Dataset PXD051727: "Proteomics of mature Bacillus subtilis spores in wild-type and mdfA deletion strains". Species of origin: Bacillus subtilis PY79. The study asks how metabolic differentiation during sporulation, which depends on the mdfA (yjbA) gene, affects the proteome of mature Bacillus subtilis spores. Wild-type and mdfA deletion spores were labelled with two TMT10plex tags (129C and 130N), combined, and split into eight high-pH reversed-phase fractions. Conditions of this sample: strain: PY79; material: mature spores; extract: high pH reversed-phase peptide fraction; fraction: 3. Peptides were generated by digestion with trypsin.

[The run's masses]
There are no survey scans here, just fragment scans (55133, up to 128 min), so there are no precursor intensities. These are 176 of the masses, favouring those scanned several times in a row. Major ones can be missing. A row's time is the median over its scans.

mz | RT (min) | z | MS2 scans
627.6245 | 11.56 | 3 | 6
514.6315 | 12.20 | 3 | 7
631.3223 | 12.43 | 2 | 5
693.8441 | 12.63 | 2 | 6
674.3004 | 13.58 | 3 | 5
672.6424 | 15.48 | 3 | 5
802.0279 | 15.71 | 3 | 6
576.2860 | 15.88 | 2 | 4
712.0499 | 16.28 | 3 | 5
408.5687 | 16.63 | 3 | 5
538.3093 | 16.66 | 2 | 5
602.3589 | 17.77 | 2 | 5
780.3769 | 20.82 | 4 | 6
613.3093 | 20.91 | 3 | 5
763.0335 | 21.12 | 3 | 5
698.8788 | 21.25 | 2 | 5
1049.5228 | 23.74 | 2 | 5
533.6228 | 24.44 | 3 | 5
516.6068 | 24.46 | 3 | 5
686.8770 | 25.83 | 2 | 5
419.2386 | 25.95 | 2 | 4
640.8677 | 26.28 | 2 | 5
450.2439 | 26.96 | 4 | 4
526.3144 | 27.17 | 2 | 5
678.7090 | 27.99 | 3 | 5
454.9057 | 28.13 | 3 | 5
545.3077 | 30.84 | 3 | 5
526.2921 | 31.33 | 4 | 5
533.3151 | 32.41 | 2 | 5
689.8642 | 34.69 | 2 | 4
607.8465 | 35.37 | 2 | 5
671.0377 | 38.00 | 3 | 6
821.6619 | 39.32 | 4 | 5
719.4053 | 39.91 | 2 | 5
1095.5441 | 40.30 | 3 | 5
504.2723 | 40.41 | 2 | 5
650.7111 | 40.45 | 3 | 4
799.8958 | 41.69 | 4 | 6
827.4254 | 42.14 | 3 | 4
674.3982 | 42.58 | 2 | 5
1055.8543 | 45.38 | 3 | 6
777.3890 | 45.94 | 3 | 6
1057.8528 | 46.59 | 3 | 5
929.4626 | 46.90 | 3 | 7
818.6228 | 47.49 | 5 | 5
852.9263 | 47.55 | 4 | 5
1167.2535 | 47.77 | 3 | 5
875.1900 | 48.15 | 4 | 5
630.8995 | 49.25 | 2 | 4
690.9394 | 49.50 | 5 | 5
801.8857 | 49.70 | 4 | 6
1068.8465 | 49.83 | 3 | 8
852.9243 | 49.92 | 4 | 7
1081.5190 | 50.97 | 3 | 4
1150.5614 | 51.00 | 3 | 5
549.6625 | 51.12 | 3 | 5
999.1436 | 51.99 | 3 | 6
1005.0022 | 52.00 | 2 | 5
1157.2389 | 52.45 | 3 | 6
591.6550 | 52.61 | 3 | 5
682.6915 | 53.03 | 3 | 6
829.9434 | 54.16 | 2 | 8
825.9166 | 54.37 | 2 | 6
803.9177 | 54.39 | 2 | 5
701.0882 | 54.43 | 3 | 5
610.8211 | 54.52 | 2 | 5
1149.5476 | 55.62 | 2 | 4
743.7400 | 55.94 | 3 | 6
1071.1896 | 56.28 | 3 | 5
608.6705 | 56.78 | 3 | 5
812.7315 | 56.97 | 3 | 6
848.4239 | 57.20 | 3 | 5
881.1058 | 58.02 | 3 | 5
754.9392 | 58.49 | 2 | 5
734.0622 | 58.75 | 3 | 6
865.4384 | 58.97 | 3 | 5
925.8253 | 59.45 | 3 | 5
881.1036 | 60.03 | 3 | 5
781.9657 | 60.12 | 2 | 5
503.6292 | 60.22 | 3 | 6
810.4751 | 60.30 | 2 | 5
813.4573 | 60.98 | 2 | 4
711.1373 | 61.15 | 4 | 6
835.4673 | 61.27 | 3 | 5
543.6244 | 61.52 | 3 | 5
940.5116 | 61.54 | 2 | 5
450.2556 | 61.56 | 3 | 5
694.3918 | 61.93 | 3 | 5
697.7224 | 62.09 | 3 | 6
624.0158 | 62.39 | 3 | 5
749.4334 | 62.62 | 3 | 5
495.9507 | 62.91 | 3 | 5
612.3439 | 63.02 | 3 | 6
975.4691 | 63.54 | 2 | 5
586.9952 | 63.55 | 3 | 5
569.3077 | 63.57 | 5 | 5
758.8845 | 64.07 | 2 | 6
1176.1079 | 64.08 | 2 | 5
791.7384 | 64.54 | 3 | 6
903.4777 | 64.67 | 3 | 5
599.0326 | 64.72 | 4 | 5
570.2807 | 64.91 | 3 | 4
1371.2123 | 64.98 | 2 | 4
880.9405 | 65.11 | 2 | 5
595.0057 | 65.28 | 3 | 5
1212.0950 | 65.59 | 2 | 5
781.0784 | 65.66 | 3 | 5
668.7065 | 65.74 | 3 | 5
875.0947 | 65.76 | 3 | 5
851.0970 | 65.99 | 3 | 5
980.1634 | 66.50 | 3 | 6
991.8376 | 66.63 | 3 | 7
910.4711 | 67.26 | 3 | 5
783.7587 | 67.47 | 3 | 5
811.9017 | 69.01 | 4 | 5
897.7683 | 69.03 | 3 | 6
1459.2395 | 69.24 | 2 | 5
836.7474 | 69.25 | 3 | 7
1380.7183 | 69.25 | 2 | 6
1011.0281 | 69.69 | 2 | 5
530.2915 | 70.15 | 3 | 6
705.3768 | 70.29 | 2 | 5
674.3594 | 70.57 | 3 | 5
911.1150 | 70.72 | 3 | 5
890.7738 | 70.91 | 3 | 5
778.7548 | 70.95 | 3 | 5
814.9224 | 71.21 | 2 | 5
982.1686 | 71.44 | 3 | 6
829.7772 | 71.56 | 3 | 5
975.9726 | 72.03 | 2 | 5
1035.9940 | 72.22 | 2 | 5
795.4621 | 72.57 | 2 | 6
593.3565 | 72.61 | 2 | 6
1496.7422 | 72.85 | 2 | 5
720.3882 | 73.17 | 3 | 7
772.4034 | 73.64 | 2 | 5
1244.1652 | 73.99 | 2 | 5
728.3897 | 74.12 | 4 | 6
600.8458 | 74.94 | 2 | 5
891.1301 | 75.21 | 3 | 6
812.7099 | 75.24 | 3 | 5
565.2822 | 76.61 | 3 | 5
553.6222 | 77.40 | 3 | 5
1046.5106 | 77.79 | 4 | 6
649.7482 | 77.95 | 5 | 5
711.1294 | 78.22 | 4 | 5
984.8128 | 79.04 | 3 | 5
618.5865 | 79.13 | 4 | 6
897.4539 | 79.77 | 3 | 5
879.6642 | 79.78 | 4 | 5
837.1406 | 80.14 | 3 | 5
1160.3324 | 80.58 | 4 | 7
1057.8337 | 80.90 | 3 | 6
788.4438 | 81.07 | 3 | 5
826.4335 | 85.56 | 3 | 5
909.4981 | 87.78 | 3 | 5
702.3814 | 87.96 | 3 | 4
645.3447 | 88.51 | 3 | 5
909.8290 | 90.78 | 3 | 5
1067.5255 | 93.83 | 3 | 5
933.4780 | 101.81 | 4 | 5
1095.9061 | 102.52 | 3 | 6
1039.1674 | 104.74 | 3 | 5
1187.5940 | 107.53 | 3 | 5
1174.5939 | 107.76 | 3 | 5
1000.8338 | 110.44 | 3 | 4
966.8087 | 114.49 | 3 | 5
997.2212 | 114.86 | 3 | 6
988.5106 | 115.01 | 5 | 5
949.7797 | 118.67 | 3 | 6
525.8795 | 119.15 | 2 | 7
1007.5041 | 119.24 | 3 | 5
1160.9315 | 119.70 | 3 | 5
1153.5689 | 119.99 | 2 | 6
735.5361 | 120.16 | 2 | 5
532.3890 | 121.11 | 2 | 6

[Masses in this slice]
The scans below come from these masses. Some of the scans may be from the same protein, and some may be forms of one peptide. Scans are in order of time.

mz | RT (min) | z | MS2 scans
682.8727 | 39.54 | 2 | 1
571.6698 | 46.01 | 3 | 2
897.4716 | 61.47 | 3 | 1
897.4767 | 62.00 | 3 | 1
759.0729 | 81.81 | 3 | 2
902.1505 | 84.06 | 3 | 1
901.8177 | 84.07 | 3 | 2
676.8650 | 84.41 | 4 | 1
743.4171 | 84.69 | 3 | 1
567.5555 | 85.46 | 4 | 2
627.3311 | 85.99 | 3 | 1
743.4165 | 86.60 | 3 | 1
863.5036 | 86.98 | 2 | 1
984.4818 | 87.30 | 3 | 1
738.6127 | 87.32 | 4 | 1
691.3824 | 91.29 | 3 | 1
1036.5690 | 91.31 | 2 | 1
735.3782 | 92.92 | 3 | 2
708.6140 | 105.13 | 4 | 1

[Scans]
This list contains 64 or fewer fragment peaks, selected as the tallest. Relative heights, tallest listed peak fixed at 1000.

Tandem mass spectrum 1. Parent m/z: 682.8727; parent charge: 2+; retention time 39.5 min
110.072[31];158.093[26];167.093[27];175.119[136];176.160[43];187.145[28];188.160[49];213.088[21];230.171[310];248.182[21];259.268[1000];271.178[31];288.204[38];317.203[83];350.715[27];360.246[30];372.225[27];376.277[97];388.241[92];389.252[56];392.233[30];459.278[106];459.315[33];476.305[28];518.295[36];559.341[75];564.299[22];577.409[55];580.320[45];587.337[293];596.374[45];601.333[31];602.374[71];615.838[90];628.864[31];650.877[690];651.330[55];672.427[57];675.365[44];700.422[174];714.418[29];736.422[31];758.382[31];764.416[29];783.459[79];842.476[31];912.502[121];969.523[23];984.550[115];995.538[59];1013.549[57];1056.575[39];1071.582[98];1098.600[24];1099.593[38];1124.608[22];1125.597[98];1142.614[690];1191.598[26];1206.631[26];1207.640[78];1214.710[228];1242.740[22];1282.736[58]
Assignments: y1 (175.119), y2 (288.204), y3 (389.252), y4 (518.295), b1 (317.203), b2 (388.241), b3 (459.278), b4 (587.337), b5 (700.422), y1-NH3 (158.093), y2-NH3 (271.178), y3-NH3 (372.225), y5-CH4SO (601.333), y6-CH4SO (714.418), y7-CH4SO (842.476), y9-CH4SO (984.550), b6-CH4SO (783.459), b7-CH4SO (912.502), b8-CH4SO (1013.549), a2 (360.246), a4 (559.341), a5 (672.427), prec-CH4SO^2 (650.877), intact tag (230.171)
Rank 1: [TMT6plex]-SAAQLM[Oxidation]ETIR
Confidence: secure
Next best: nothing close
Source protein: Dihydroxy-acid dehydratase (ilvD, P51785)

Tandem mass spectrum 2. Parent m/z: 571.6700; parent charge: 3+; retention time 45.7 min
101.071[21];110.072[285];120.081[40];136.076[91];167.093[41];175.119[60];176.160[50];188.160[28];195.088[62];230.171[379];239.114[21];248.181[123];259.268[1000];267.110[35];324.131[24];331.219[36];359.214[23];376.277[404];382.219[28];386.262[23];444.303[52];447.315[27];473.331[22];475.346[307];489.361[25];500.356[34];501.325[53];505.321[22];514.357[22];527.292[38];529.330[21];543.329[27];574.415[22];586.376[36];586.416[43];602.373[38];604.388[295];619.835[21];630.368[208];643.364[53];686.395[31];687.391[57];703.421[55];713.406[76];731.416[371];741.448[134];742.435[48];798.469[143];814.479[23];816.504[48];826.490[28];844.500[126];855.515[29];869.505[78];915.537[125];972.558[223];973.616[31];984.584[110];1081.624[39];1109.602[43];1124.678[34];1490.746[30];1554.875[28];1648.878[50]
Assignments: y1 (376.277), y2 (475.346), y3 (604.388), y4 (741.448), y5 (798.469), y6 (869.505), b1 (331.219), b2 (444.303), b3 (501.325), b4 (630.368), b5 (731.416), b6 (844.500), b7 (915.537), b8 (972.558), b10^2 (619.835), y3-H2O (586.376), b5-H2O (713.406), b6-H2O (826.490), a3 (473.331), a4 (602.373), a5 (703.421), a6 (816.504), internal GH-CO (167.093), internal GH (195.088), internal HE-CO (239.114), internal HE (267.110), internal GHE (324.131), immonium H (110.072), intact tag (230.171)
Rank 1: [TMT6plex]-TLGETIAGHEVK[TMT6plex]
Confidence: secure
Next best: nothing close
Source protein: Dihydroxy-acid dehydratase (ilvD, P51785)

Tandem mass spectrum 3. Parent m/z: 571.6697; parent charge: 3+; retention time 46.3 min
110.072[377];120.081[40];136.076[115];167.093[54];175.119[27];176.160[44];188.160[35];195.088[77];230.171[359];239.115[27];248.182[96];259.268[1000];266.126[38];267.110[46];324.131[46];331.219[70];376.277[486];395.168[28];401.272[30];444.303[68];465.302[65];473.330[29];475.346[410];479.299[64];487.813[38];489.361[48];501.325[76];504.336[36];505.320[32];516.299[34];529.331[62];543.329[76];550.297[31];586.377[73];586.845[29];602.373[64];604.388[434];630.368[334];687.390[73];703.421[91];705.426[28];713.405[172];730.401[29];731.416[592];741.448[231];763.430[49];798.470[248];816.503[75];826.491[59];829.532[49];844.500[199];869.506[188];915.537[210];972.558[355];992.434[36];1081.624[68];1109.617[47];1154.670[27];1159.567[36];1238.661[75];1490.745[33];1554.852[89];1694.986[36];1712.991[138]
Same precursor as scan 2. The peaks in common include that scan's b7, b8, y1, y2, y3, y4, y5 and y6.
Assignments: y1 (376.277), y2 (475.346), y3 (604.388), y4 (741.448), y5 (798.470), y6 (869.506), b1 (331.219), b2 (444.303), b3 (501.325), b4 (630.368), b5 (731.416), b6 (844.500), b7 (915.537), b8 (972.558), b9 (1109.617), b10 (1238.661), y3-H2O (586.377), b5-H2O (713.405), b6-H2O (826.491), a3 (473.330), a4 (602.373), a5 (703.421), a6 (816.503), a9 (1081.624), prec (1712.991), internal GH-CO (167.093), internal GH (195.088), internal HE-CO (239.115), internal AGH (266.126), internal HE (267.110), internal GHE (324.131), internal AGHE (395.168), immonium H (110.072), intact tag (230.171)
Rank 1: [TMT6plex]-TLGETIAGHEVK[TMT6plex]
Confidence: secure
Next best: nothing close
Source protein: Dihydroxy-acid dehydratase (ilvD, P51785)

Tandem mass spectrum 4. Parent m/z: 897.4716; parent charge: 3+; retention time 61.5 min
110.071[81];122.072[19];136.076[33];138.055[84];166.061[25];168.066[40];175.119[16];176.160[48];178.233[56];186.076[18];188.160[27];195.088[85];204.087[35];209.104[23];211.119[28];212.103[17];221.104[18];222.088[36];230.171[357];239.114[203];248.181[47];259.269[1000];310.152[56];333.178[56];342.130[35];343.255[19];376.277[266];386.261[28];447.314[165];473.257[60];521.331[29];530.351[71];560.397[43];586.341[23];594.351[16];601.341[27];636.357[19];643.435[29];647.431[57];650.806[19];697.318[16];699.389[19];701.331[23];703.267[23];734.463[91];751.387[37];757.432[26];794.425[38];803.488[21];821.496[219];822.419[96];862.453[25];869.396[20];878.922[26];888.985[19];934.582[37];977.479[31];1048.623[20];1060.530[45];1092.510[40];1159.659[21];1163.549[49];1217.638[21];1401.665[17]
Assignments: y1 (376.277), y2 (447.314), y3 (560.397), y4 (647.431), y5 (734.463), y6 (821.496), y7 (934.582), y8 (1048.623), y17^3 (794.425), b2 (239.114), b3 (310.152), b6 (703.267), b7 (1060.530), b10 (1401.665), b10^2 (701.331), b13^2 (878.922), y6-H2O (803.488), y9-NH3 (1159.659), b2-H2O (221.104), b4-H2O^2 (204.087), a2 (211.119), internal PED (342.130), internal DYK[TMT6plex] (636.357), internal PEDLQN (697.318), internal K[TMT6plex]PED (699.389), internal DDYK[TMT6plex] (751.387), immonium H (110.071), immonium Y (136.076), intact tag (230.171)
Rank 1: THADDYK[TMT6plex]PEDLQNISSSIAK[TMT6plex]
Confidence: secure
Next best: nothing close
Source protein: Protein hit (hit, O07513)

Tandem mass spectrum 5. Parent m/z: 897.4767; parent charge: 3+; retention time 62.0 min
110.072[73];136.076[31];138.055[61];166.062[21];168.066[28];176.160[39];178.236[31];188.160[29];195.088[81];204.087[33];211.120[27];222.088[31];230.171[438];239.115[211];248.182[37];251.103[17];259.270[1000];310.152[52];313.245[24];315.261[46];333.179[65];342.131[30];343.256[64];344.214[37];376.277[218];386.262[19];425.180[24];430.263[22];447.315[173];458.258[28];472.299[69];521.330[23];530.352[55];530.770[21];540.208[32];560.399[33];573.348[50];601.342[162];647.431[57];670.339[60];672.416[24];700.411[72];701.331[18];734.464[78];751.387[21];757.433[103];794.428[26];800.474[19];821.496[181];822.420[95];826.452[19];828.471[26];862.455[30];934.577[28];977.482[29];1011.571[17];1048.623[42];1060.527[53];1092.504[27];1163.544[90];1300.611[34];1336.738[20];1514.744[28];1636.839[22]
The same precursor as scan 4. Recurring here: scan 4's y2, y3, y4, y5, y6, y7, y8 and y17^3.
Assignments: y1 (376.277), y2 (447.315), y3 (560.399), y4 (647.431), y5 (734.464), y6 (821.496), y7 (934.577), y8 (1048.623), y17^3 (794.428), b2 (239.115), b3 (310.152), b4 (425.180), b5 (540.208), b7 (1060.527), b7^2 (530.770), b10^2 (701.331), b11 (1514.744), b4-H2O^2 (204.087), a2 (211.120), internal PED (342.131), internal DDYK[TMT6plex] (751.387), immonium H (110.072), immonium Y (136.076), intact tag (230.171)
Rank 1: THADDYK[TMT6plex]PEDLQNISSSIAK[TMT6plex]
Confidence: secure
Next best: nothing close
Source protein: Protein hit (hit, O07513)

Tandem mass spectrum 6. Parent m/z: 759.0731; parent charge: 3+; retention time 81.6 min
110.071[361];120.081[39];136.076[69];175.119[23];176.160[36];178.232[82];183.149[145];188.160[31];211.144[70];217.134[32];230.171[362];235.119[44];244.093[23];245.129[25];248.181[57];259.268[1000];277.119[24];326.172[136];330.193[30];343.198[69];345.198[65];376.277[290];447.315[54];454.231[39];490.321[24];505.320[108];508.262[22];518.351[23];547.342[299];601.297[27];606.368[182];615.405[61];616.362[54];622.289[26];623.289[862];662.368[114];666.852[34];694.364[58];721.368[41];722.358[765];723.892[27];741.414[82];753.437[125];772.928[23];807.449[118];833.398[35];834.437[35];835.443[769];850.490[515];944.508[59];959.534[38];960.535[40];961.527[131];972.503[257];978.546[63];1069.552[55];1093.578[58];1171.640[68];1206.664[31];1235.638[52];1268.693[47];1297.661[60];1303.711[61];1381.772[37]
Assignments: y1 (376.277), y2 (505.320), y3 (606.368), y4 (753.437), y5 (850.490), y6 (978.546), y7 (1093.578), y8 (1206.664), y9 (1303.711), b1 (345.198), b2 (508.262), b3 (623.289), b4 (722.358), b5 (835.443), b6 (972.503), b7 (1069.552), b9 (1297.661), y6-H2O (960.535), y6-NH3 (961.527), a4 (694.364), a5 (807.449), a6 (944.508), internal PL-CO (183.149), internal PL (211.144), internal PF-CO (217.134), internal HP (235.119), internal DQ (244.093), internal PF (245.129), internal PLD (326.172), internal PLDQ (454.231), immonium H (110.071), immonium F (120.081), immonium Y (136.076), intact tag (230.171)
Rank 1: [TMT6plex]-DYDVIHPLDQPFTEK[TMT6plex]
Confidence: secure
Next best: nothing close
Source protein: Dihydroxy-acid dehydratase (ilvD, P51785)

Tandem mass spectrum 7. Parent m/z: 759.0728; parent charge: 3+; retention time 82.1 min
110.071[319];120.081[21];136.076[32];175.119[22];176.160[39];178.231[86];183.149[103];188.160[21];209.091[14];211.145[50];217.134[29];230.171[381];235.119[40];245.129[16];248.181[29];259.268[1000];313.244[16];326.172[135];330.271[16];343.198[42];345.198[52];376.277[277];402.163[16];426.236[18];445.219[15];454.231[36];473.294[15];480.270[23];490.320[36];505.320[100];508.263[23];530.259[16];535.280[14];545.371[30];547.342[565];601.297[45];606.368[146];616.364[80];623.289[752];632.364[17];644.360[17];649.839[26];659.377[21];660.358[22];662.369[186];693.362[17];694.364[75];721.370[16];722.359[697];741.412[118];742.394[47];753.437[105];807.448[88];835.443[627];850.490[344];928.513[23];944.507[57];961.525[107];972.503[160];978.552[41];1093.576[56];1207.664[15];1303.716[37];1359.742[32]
Same precursor as scan 6. The peaks in common include that scan's y1, y2, y3, y4, y5, y6, y7 and y9.
Assignments: y1 (376.277), y2 (505.320), y3 (606.368), y4 (753.437), y5 (850.490), y6 (978.552), y7 (1093.576), y9 (1303.716), b1 (345.198), b2 (508.263), b3 (623.289), b4 (722.359), b5 (835.443), b6 (972.503), b7^2 (535.280), y6-NH3 (961.525), a2 (480.270), a4 (694.364), a5 (807.448), a6 (944.507), internal PL-CO (183.149), internal PL (211.145), internal PF-CO (217.134), internal HP (235.119), internal PF (245.129), internal PLD (326.172), internal PLDQ (454.231), immonium H (110.071), immonium F (120.081), immonium Y (136.076), intact tag (230.171)
Rank 1: [TMT6plex]-DYDVIHPLDQPFTEK[TMT6plex]
Confidence: secure
Next best: nothing close
Source protein: Dihydroxy-acid dehydratase (ilvD, P51785)

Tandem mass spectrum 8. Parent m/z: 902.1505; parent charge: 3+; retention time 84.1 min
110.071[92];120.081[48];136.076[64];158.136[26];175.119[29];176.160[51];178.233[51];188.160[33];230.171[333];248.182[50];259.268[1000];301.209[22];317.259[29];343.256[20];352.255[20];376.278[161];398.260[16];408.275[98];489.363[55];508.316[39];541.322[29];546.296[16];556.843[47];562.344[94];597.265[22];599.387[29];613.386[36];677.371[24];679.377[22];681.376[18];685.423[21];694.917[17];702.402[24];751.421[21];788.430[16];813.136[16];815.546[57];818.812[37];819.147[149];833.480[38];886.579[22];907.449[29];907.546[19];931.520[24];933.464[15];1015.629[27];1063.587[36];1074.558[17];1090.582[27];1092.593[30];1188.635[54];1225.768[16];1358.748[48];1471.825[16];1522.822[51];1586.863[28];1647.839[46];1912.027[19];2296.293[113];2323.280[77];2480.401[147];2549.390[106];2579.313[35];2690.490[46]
Assignments: y1 (376.278), y3 (562.344), y4 (677.371), b1 (301.209), b4 (685.423), b7 (1090.582), b10^2 (679.377), immonium F (120.081), intact tag (230.171)
Rank 1: [TMT6plex]-AIRDEFEPIGLNTLNNN[Deamidated]GEK[TMT6plex] with an M+1 precursor
Confidence: favoured
Next best: nothing close
Source protein: Protein hit (hit, O07513), if the peptide is right

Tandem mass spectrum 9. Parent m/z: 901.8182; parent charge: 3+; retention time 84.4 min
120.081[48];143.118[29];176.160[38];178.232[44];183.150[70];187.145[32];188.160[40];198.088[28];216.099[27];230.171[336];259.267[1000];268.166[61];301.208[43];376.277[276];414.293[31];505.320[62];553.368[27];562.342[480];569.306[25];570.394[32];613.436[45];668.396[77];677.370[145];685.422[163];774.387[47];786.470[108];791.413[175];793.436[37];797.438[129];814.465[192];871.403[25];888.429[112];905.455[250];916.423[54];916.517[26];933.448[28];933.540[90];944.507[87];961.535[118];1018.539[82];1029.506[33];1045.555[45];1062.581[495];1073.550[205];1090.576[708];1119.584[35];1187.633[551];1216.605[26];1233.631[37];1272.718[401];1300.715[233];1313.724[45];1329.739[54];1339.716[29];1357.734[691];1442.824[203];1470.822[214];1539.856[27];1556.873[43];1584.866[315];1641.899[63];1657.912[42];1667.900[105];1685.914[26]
Assignments: y1 (376.277), y2 (505.320), y3 (562.342), y4 (677.370), y5 (791.413), y6 (905.455), y7 (1018.539), y8 (1119.584), y9 (1233.631), b1 (301.208), b2 (414.293), b3 (570.394), b4 (685.422), b5 (814.465), b6 (961.535), b7 (1090.576), b8 (1187.633), b9 (1300.715), b10 (1357.734), b11 (1470.822), b12 (1584.866), b13 (1685.914), y5-NH3 (774.387), y6-NH3 (888.429), y9-NH3 (1216.605), b3-NH3 (553.368), b4-NH3 (668.396), b5-NH3 (797.438), b6-NH3 (944.507), b7-NH3 (1073.550), b10-H2O (1339.716), b13-H2O (1667.900), a5 (786.470), a6 (933.540), a7 (1062.581), a9 (1272.718), a10 (1329.739), a11 (1442.824), a12 (1556.873), a13 (1657.912), internal NT-H2O (198.088), internal NT (216.099), internal PIG (268.166), immonium F (120.081), intact tag (230.171)
Rank 1: [TMT6plex]-AIRDEFEPIGLNTLNNN[Deamidated]GQ[Deamidated]K[TMT6plex]
Confidence: secure
Next best: nothing close
Source protein: a variant or close relative of Protein hit (hit, O07513)

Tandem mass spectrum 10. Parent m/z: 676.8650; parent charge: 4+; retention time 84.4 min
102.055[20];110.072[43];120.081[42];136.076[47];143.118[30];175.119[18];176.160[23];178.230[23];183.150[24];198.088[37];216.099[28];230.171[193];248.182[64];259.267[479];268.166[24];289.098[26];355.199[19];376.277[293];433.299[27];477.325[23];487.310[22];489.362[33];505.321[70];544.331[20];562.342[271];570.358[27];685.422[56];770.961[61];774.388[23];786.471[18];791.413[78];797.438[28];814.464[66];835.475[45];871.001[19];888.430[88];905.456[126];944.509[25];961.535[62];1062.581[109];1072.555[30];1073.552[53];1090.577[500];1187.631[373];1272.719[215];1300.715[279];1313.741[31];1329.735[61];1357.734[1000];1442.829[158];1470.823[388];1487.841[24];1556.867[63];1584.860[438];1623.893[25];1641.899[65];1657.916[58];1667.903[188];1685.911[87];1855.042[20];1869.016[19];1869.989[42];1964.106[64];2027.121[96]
Assignments: y1 (376.277), y2 (505.321), y3 (562.342), y5 (791.413), y6 (905.456), b4 (685.422), b5 (814.464), b6 (961.535), b7 (1090.577), b8 (1187.631), b9 (1300.715), b10 (1357.734), b11 (1470.823), b12 (1584.860), b13 (1685.911), y2-H2O (487.310), y3-H2O (544.331), y5-NH3 (774.388), y6-NH3 (888.430), b5-NH3 (797.438), b6-NH3 (944.509), b7-NH3 (1073.552), b13-H2O (1667.903), a5 (786.471), a7 (1062.581), a9 (1272.719), a10 (1329.735), a11 (1442.829), a12 (1556.867), a13 (1657.916), internal NT-H2O (198.088), internal NT (216.099), internal PIG (268.166), immonium E (102.055), immonium F (120.081), intact tag (230.171)
Rank 1: [TMT6plex]-AIRDEFEPIGLNTLNN[Deamidated]NGEK[TMT6plex] with an M+1 precursor
Confidence: probable
Next best: nothing close
Source protein: Protein hit (hit, O07513)

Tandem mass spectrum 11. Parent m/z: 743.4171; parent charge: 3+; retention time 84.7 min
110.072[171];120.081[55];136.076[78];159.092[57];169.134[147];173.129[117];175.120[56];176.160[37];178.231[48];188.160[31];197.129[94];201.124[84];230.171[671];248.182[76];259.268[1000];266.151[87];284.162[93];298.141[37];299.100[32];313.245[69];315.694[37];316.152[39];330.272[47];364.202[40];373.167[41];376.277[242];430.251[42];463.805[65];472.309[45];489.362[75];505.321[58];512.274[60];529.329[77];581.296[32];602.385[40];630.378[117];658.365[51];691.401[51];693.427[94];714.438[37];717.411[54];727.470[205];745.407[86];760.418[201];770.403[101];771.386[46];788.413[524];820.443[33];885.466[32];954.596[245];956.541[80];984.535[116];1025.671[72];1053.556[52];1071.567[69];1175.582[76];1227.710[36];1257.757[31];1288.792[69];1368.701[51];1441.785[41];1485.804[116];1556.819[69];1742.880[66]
Assignments: y1 (376.277), y2 (505.321), y3 (691.401), y4 (820.443), y7 (1175.582), b4 (727.470), b6 (954.596), b11-H2O^2 (760.418), immonium W (159.092), intact tag (230.171)
Rank 1: [TMT6plex]-RILDVQVPEEEWEK[TMT6plex]
Confidence: secure
Next best: nothing close
Source protein: Dihydroxy-acid dehydratase (ilvD, P51785)

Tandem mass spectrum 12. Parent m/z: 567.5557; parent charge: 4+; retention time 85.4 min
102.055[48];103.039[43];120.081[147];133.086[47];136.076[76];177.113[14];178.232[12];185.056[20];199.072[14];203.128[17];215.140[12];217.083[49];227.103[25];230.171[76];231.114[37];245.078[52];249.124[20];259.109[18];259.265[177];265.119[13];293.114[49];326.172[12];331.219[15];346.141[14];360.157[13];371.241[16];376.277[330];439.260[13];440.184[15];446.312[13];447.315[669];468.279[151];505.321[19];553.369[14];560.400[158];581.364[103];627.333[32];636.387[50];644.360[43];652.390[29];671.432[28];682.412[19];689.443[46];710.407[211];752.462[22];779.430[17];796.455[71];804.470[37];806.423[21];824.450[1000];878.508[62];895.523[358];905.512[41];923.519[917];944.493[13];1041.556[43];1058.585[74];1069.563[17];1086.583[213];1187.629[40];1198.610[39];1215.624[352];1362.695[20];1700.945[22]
Assignments: y1 (376.277), y2 (447.315), y3 (560.400), y4 (689.443), y5 (804.470), y6 (905.512), b1 (331.219), b2 (468.279), b3 (581.364), b4 (710.407), b5 (824.450), b6 (923.519), b7 (1086.583), b8 (1215.624), b9 (1362.695), y4-H2O (671.432), b7-NH3 (1069.563), b8-NH3 (1198.610), a3 (553.369), a4 (682.412), a5 (796.455), a6 (895.523), a7 (1058.585), a8 (1187.629), internal TD-H2O (199.072), internal TD (217.083), internal FT-H2O (231.114), internal DE (245.078), internal FT (249.124), internal YE-CO (265.119), internal YE (293.114), internal YEF (440.184), immonium E (102.055), immonium F (120.081), immonium Y (136.076), intact tag (230.171)
Rank 1: [TMT6plex]-THIENVYEFTDELAK[TMT6plex]
Confidence: secure
Next best: nothing close
Source protein: Protein hit (hit, O07513)

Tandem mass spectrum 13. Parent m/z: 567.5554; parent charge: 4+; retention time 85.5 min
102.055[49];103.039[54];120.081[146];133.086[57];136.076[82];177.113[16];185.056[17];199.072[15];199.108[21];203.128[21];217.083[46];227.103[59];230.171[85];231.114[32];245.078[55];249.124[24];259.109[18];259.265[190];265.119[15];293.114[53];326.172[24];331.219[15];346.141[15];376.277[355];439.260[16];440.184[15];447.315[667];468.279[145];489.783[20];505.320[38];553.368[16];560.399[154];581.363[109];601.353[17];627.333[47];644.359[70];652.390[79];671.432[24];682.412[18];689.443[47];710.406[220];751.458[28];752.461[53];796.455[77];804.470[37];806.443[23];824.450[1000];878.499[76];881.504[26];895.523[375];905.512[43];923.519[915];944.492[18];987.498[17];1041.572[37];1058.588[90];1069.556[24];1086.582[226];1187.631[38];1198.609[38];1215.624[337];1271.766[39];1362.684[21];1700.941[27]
The same precursor as scan 12 and at about the same time. Shared peaks include scan 12's b8, b9, y1, y2, y3, y4, y5 and y6.
Assignments: y1 (376.277), y2 (447.315), y3 (560.399), y4 (689.443), y5 (804.470), y6 (905.512), b1 (331.219), b2 (468.279), b3 (581.363), b4 (710.406), b5 (824.450), b6 (923.519), b7 (1086.582), b8 (1215.624), b9 (1362.684), y4-H2O (671.432), b5-H2O (806.443), b7-NH3 (1069.556), b8-NH3 (1198.609), a3 (553.368), a4 (682.412), a5 (796.455), a6 (895.523), a7 (1058.588), a8 (1187.631), internal TD-H2O (199.072), internal TD (217.083), internal FT-H2O (231.114), internal DE (245.078), internal FT (249.124), internal YE-CO (265.119), internal YE (293.114), internal YEF (440.184), immonium E (102.055), immonium F (120.081), immonium Y (136.076), intact tag (230.171)
Rank 1: [TMT6plex]-THIENVYEFTDELAK[TMT6plex]
Confidence: secure
Next best: nothing close
Source protein: Protein hit (hit, O07513)

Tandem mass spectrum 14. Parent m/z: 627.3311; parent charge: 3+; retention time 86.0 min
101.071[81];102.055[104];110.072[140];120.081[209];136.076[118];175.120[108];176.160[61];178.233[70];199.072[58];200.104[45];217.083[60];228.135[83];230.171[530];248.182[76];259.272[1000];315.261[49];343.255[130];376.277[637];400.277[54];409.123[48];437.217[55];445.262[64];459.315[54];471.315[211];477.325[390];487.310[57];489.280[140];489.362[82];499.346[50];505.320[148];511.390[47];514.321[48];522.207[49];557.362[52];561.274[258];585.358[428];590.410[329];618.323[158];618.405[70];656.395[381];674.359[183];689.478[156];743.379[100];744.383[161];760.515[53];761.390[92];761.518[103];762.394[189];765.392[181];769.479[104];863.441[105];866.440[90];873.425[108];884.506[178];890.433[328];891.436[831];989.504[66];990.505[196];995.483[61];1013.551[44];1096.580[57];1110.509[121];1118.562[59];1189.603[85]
Assignments: y1 (175.120), y4 (489.280), y5 (618.323), y6 (765.392), y7 (866.440), y8 (995.483), y9 (1110.509), b1 (343.255), b2 (471.315), b3 (585.358), b4 (656.395), b5 (769.479), b6 (884.506), b7 (1013.551), b8-H2O (1096.580), a1 (315.261), a3 (557.362), immonium Q (101.071), immonium E (102.055), immonium F (120.081), intact tag (230.171)
Rank 1: [TMT6plex]-IQNALDETFESVQR with an M+1 precursor
Confidence: secure
Next best: nothing close
Source protein: Putative HTH-type transcriptional regulator YwnA (ywnA, P71036)

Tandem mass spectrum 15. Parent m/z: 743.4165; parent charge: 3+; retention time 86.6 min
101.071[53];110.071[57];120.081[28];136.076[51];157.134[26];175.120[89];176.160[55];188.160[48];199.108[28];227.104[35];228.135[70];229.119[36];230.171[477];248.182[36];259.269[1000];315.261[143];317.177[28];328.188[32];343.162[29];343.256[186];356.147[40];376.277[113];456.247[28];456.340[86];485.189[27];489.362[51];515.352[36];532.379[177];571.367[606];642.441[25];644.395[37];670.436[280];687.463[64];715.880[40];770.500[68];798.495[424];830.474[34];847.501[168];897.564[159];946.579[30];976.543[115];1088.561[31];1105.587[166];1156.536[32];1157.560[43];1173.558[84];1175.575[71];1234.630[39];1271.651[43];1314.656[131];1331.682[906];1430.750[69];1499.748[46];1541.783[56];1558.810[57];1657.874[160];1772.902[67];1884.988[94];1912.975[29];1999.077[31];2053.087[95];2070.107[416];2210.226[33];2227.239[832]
Assignments: y1 (175.120), y2 (532.379), y4 (847.501), y5 (976.543), y6 (1105.587), y7 (1234.630), y8 (1331.682), y9 (1430.750), y9^2 (715.880), y10 (1558.810), y11 (1657.874), y12 (1772.902), b1 (343.256), b2 (456.340), b3 (571.367), b4 (670.436), b5 (798.495), b6 (897.564), y2-NH3 (515.352), y3-NH3 (644.395), y4-NH3 (830.474), y6-NH3 (1088.561), y8-NH3 (1314.656), y10-NH3 (1541.783), a1 (315.261), a4 (642.441), a5 (770.500), internal PE-CO (199.108), internal PE (227.104), internal VQ (228.135), internal LD (229.119), internal LDV (328.188), internal DVQ (343.162), internal PEE (356.147), internal LDVQ (456.247), internal PEEE (485.189), immonium Q (101.071), intact tag (230.171)
Rank 1: [TMT6plex]-ILDVQVPEEEWEK[TMT6plex]R
Confidence: secure
Next best: nothing close
Source protein: Dihydroxy-acid dehydratase (ilvD, P51785)

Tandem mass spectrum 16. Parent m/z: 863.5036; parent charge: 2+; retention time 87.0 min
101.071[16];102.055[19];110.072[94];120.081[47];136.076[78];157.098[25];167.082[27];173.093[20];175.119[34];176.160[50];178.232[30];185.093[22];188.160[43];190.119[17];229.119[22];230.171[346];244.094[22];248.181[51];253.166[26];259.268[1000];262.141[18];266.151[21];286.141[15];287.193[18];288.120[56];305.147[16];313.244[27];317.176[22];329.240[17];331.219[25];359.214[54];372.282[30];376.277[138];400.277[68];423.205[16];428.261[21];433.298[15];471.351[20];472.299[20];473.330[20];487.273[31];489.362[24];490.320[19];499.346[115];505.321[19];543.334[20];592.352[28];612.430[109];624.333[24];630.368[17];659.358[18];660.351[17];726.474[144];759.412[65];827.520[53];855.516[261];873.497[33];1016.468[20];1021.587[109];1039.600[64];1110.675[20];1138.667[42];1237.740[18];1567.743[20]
Assignments: y1 (376.277), y2 (505.321), y3 (592.352), b1 (359.214), b2 (472.299), b3 (543.334), b4 (630.368), b5 (759.412), a1 (331.219), immonium E (102.055), immonium F (120.081), intact tag (230.171)
Rank 1: [TMT6plex]-EIASELFISEK[TMT6plex] with an M+2 precursor
Confidence: probable
Next best: nothing close
Source protein: Spore germination protein GerE (gerE, P11470)

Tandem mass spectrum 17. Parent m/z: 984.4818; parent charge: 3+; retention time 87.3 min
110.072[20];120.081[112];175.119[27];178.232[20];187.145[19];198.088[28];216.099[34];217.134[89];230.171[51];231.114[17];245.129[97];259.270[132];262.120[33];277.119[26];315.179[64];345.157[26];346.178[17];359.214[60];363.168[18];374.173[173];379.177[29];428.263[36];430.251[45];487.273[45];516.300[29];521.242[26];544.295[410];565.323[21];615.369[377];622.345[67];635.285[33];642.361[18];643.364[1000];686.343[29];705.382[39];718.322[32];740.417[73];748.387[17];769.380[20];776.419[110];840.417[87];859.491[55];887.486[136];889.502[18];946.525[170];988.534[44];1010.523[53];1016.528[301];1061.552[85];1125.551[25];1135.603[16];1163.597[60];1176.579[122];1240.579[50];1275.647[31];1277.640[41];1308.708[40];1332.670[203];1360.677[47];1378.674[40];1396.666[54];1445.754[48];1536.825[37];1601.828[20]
Assignments: y1 (175.119), y3 (379.177), y6 (686.343), b1 (359.214), b2 (430.251), b3 (487.273), b4 (544.295), b5 (643.364), b6 (740.417), b7 (887.486), b8 (1016.528), b9 (1163.597), b10 (1277.640), y3-CH4SO (315.179), y4-CH4SO (428.263), y5-CH4SO (565.323), y6-CH4SO (622.345), y7-CH4SO (769.380), y8-CH4SO (840.417), y10-CH4SO (1010.523), y11-CH4SO (1125.551), y12-CH4SO (1240.579), y14-CH4SO (1396.666), b11-H2O (1360.677), a4 (516.300), a5 (615.369), a7 (859.491), a8 (988.534), a9 (1135.603), internal NT-H2O (198.088), internal NT (216.099), internal PF-CO (217.134), internal PF (245.129), internal FN (262.120), internal FE (277.119), internal FNT-H2O (345.157), internal FNT (363.168), internal PFE (374.173), internal PFEF (521.242), internal PFEFN (635.285), immonium H (110.072), immonium F (120.081), intact tag (230.171)
Rank 1: [TMT6plex]-EAGGVPFEFNTIGVDDGIAM[Oxidation]GHIGM[Oxidation]R
Confidence: secure
Next best: nothing close
Source protein: Dihydroxy-acid dehydratase (ilvD, P51785)

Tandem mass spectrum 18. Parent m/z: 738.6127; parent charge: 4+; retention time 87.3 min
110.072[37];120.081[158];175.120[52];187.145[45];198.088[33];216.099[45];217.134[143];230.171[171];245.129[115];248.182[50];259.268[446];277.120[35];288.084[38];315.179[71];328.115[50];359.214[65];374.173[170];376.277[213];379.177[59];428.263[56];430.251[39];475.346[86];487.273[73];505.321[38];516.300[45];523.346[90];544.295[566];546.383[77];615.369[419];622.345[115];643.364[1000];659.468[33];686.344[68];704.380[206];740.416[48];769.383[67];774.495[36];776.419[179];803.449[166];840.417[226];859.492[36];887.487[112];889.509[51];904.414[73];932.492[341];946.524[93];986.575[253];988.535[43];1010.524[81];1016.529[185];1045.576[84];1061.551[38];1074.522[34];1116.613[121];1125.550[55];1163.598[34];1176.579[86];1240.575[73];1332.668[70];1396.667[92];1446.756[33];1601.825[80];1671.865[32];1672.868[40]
The same neutral mass as scan 17, at another charge and at about the same time. The peaks in common include that scan's b5, b6, b7, b8, b9, y1, y3 and y6.
Assignments: y1 (175.120), y3 (379.177), y6 (686.344), y8 (904.414), y10 (1074.522), b1 (359.214), b2 (430.251), b3 (487.273), b4 (544.295), b5 (643.364), b6 (740.416), b7 (887.487), b8 (1016.529), b9 (1163.598), y3-CH4SO (315.179), y4-CH4SO (428.263), y6-CH4SO (622.345), y7-CH4SO (769.383), y8-CH4SO (840.417), y10-CH4SO (1010.524), y11-CH4SO (1125.550), y12-CH4SO (1240.575), y14-CH4SO (1396.667), a4 (516.300), a5 (615.369), a7 (859.492), a8 (988.535), internal DDG (288.084), internal PFE (374.173), immonium H (110.072), immonium F (120.081), intact tag (230.171)
Rank 1: [TMT6plex]-EAGGVPFEFNTIGVDDGIAM[Oxidation]GHIGM[Oxidation]R
Confidence: secure
Next best: nothing close
Source protein: Dihydroxy-acid dehydratase (ilvD, P51785)
Likely co-fragmented peptide: [TMT6plex]-TTTGNVELAIPDDLAVK[TMT6plex], charge 3, m/z 739.09; its peaks: y1 (376.277), y2 (475.346), y3 (546.383), y4 (659.468), b5 (704.380), y5 (774.495), b6 (803.449), b7 (932.492), y7 (986.575), b8 (1045.576), b9 (1116.613)

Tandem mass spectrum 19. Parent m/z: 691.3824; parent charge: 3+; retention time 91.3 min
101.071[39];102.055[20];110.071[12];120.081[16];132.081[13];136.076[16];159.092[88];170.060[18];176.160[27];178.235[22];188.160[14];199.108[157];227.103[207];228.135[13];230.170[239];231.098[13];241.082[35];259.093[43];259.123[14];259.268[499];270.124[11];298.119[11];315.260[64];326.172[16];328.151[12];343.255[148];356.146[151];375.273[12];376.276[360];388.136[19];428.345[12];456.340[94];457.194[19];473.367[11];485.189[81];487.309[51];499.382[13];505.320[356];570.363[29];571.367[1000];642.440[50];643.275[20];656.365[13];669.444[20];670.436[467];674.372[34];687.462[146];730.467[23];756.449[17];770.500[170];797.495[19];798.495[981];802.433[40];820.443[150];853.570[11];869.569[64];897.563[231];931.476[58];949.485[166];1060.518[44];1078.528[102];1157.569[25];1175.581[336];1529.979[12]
Compared with scan 15, the neutral mass is about 156.10 Da lighter. The peaks in common include scan 15's b1, b2, b3, b4, b5 and b6. Shifted by that mass: that scan's y2 to 376.276 (y1 here), y5 to 820.443 (y4 here), y6 to 949.485 (y5 here), y7 to 1078.528 (y6 here), y8 to 1175.581 (y7 here).
Assignments: y1 (376.276), y2 (505.320), y4 (820.443), y5 (949.485), y6 (1078.528), y7 (1175.581), b1 (343.255), b2 (456.340), b3 (571.367), b4 (670.436), b5 (798.495), b6 (897.563), y2-H2O (487.309), y3-NH3 (674.372), y4-H2O (802.433), y5-H2O (931.476), y6-H2O (1060.518), y7-H2O (1157.569), a1 (315.260), a2 (428.345), a4 (642.440), a5 (770.500), a6 (869.569), internal PE-CO (199.108), internal PE (227.103), internal VQ (228.135), internal EE-CO (231.098), internal EE-H2O (241.082), internal EE (259.093), internal VPE (326.172), internal PEE (356.146), internal EEE (388.136), internal PEEE (485.189), immonium Q (101.071), immonium E (102.055), immonium W (159.092), intact tag (230.170)
Rank 1: [TMT6plex]-ILDVQVPEEEWEK[TMT6plex]
Confidence: secure
Next best: nothing close
Source protein: Dihydroxy-acid dehydratase (ilvD, P51785)

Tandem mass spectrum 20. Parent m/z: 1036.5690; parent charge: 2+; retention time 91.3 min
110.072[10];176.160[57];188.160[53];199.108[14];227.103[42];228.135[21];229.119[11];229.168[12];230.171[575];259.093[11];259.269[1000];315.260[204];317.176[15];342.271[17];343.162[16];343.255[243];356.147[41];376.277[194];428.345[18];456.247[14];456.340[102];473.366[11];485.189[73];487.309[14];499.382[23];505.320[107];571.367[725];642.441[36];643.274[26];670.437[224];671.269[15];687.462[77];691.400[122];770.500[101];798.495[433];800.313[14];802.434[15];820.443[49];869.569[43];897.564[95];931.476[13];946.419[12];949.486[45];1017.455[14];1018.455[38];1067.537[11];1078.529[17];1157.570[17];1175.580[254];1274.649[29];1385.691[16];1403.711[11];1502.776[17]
The same neutral mass as scan 19, at another charge and at about the same time. The peaks in common include that scan's b5, b6, y1, y2, y4, y5, y6 and y7.
Assignments: y1 (376.277), y2 (505.320), y3 (691.400), y4 (820.443), y5 (949.486), y6 (1078.529), y7 (1175.580), y8 (1274.649), b1 (343.255), b2 (456.340), b3 (571.367), b4 (670.437), b5 (798.495), b6 (897.564), y2-H2O (487.309), y4-H2O (802.434), y5-H2O (931.476), y7-H2O (1157.570), y9-NH3 (1385.691), a1 (315.260), a2 (428.345), a4 (642.441), a5 (770.500), a6 (869.569), internal PE-CO (199.108), internal PE (227.103), internal VQ (228.135), internal LD (229.119), internal EE (259.093), internal DVQ (343.162), internal PEE (356.147), internal LDVQ (456.247), internal PEEE (485.189), internal PEEEW (671.269), internal PEEEWE (800.313), intact tag (230.171)
Rank 1: [TMT6plex]-ILDVQVPEEEWEK[TMT6plex]
Confidence: secure
Next best: nothing close
Source protein: Dihydroxy-acid dehydratase (ilvD, P51785)

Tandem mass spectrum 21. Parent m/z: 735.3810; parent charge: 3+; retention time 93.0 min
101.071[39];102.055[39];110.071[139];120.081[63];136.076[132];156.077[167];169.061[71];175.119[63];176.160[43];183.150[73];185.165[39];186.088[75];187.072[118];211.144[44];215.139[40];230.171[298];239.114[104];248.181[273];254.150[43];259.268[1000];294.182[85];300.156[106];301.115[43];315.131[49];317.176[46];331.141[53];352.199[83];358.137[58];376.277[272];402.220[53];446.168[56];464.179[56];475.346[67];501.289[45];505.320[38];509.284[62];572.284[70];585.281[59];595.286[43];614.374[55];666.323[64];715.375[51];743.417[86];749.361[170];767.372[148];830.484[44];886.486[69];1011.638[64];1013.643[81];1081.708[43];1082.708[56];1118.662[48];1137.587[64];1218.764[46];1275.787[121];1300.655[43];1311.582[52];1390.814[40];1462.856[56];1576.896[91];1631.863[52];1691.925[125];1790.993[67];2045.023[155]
Assignments: no ion series assigned
Rank 1: no reliable match

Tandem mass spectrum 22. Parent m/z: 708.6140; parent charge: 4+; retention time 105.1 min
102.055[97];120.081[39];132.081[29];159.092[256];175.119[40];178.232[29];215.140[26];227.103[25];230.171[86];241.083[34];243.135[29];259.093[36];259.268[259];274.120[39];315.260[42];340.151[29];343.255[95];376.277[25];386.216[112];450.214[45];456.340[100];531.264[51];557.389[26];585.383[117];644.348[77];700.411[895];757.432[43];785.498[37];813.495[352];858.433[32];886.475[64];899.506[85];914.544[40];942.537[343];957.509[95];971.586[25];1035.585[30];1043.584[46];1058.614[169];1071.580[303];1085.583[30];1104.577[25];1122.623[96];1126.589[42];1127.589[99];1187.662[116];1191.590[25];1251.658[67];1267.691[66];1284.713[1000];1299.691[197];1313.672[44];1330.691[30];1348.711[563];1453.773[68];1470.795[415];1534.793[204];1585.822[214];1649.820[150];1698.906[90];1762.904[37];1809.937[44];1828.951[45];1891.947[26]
Assignments: no ion series assigned
Rank 1: unidentified

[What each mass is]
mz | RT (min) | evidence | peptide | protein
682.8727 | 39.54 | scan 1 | [TMT6plex]-SAAQLM[Oxidation]ETIR | ilvD
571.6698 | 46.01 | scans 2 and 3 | [TMT6plex]-TLGETIAGHEVK[TMT6plex] | ilvD
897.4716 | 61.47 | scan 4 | THADDYK[TMT6plex]PEDLQNISSSIAK[TMT6plex] | hit
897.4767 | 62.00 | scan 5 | THADDYK[TMT6plex]PEDLQNISSSIAK[TMT6plex] | hit
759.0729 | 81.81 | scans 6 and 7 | [TMT6plex]-DYDVIHPLDQPFTEK[TMT6plex] | ilvD
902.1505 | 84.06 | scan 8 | [TMT6plex]-AIRDEFEPIGLNTLNNN[Deamidated]GEK[TMT6plex] with an M+1 precursor (uncertain) | hit, if the peptide is right
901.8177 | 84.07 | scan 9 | [TMT6plex]-AIRDEFEPIGLNTLNNN[Deamidated]GQ[Deamidated]K[TMT6plex] | a variant or close relative of hit
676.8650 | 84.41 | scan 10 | [TMT6plex]-AIRDEFEPIGLNTLNN[Deamidated]NGEK[TMT6plex] with an M+1 precursor | hit
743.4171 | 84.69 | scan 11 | [TMT6plex]-RILDVQVPEEEWEK[TMT6plex] | ilvD
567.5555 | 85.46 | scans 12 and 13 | [TMT6plex]-THIENVYEFTDELAK[TMT6plex] | hit
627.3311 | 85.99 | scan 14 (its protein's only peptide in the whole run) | [TMT6plex]-IQNALDETFESVQR with an M+1 precursor | ywnA (rests on one peptide)
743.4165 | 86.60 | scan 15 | [TMT6plex]-ILDVQVPEEEWEK[TMT6plex]R | ilvD
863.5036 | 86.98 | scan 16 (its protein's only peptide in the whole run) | [TMT6plex]-EIASELFISEK[TMT6plex] with an M+2 precursor | gerE (rests on one peptide)
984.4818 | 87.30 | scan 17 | [TMT6plex]-EAGGVPFEFNTIGVDDGIAM[Oxidation]GHIGM[Oxidation]R | ilvD
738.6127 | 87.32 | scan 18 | [TMT6plex]-EAGGVPFEFNTIGVDDGIAM[Oxidation]GHIGM[Oxidation]R | ilvD
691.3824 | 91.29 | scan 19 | [TMT6plex]-ILDVQVPEEEWEK[TMT6plex] | ilvD
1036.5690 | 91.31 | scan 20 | [TMT6plex]-ILDVQVPEEEWEK[TMT6plex] | ilvD
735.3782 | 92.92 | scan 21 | unlabelled | -
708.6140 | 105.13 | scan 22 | unlabelled | -

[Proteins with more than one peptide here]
- Scans 1, 2, 3, 6, 7, 11, 15, 17, 18, 19 and 20: 7 peptides of Dihydroxy-acid dehydratase (ilvD, P51785). These scans cover residues 66-91, 235-244, 349-375 and 510-524 of its 558 residues.
- Scans 4, 5, 9, 10, 12 and 13: 4 peptides of Protein hit (hit, O07513) or of its close relatives. Scan 8 may belong here too.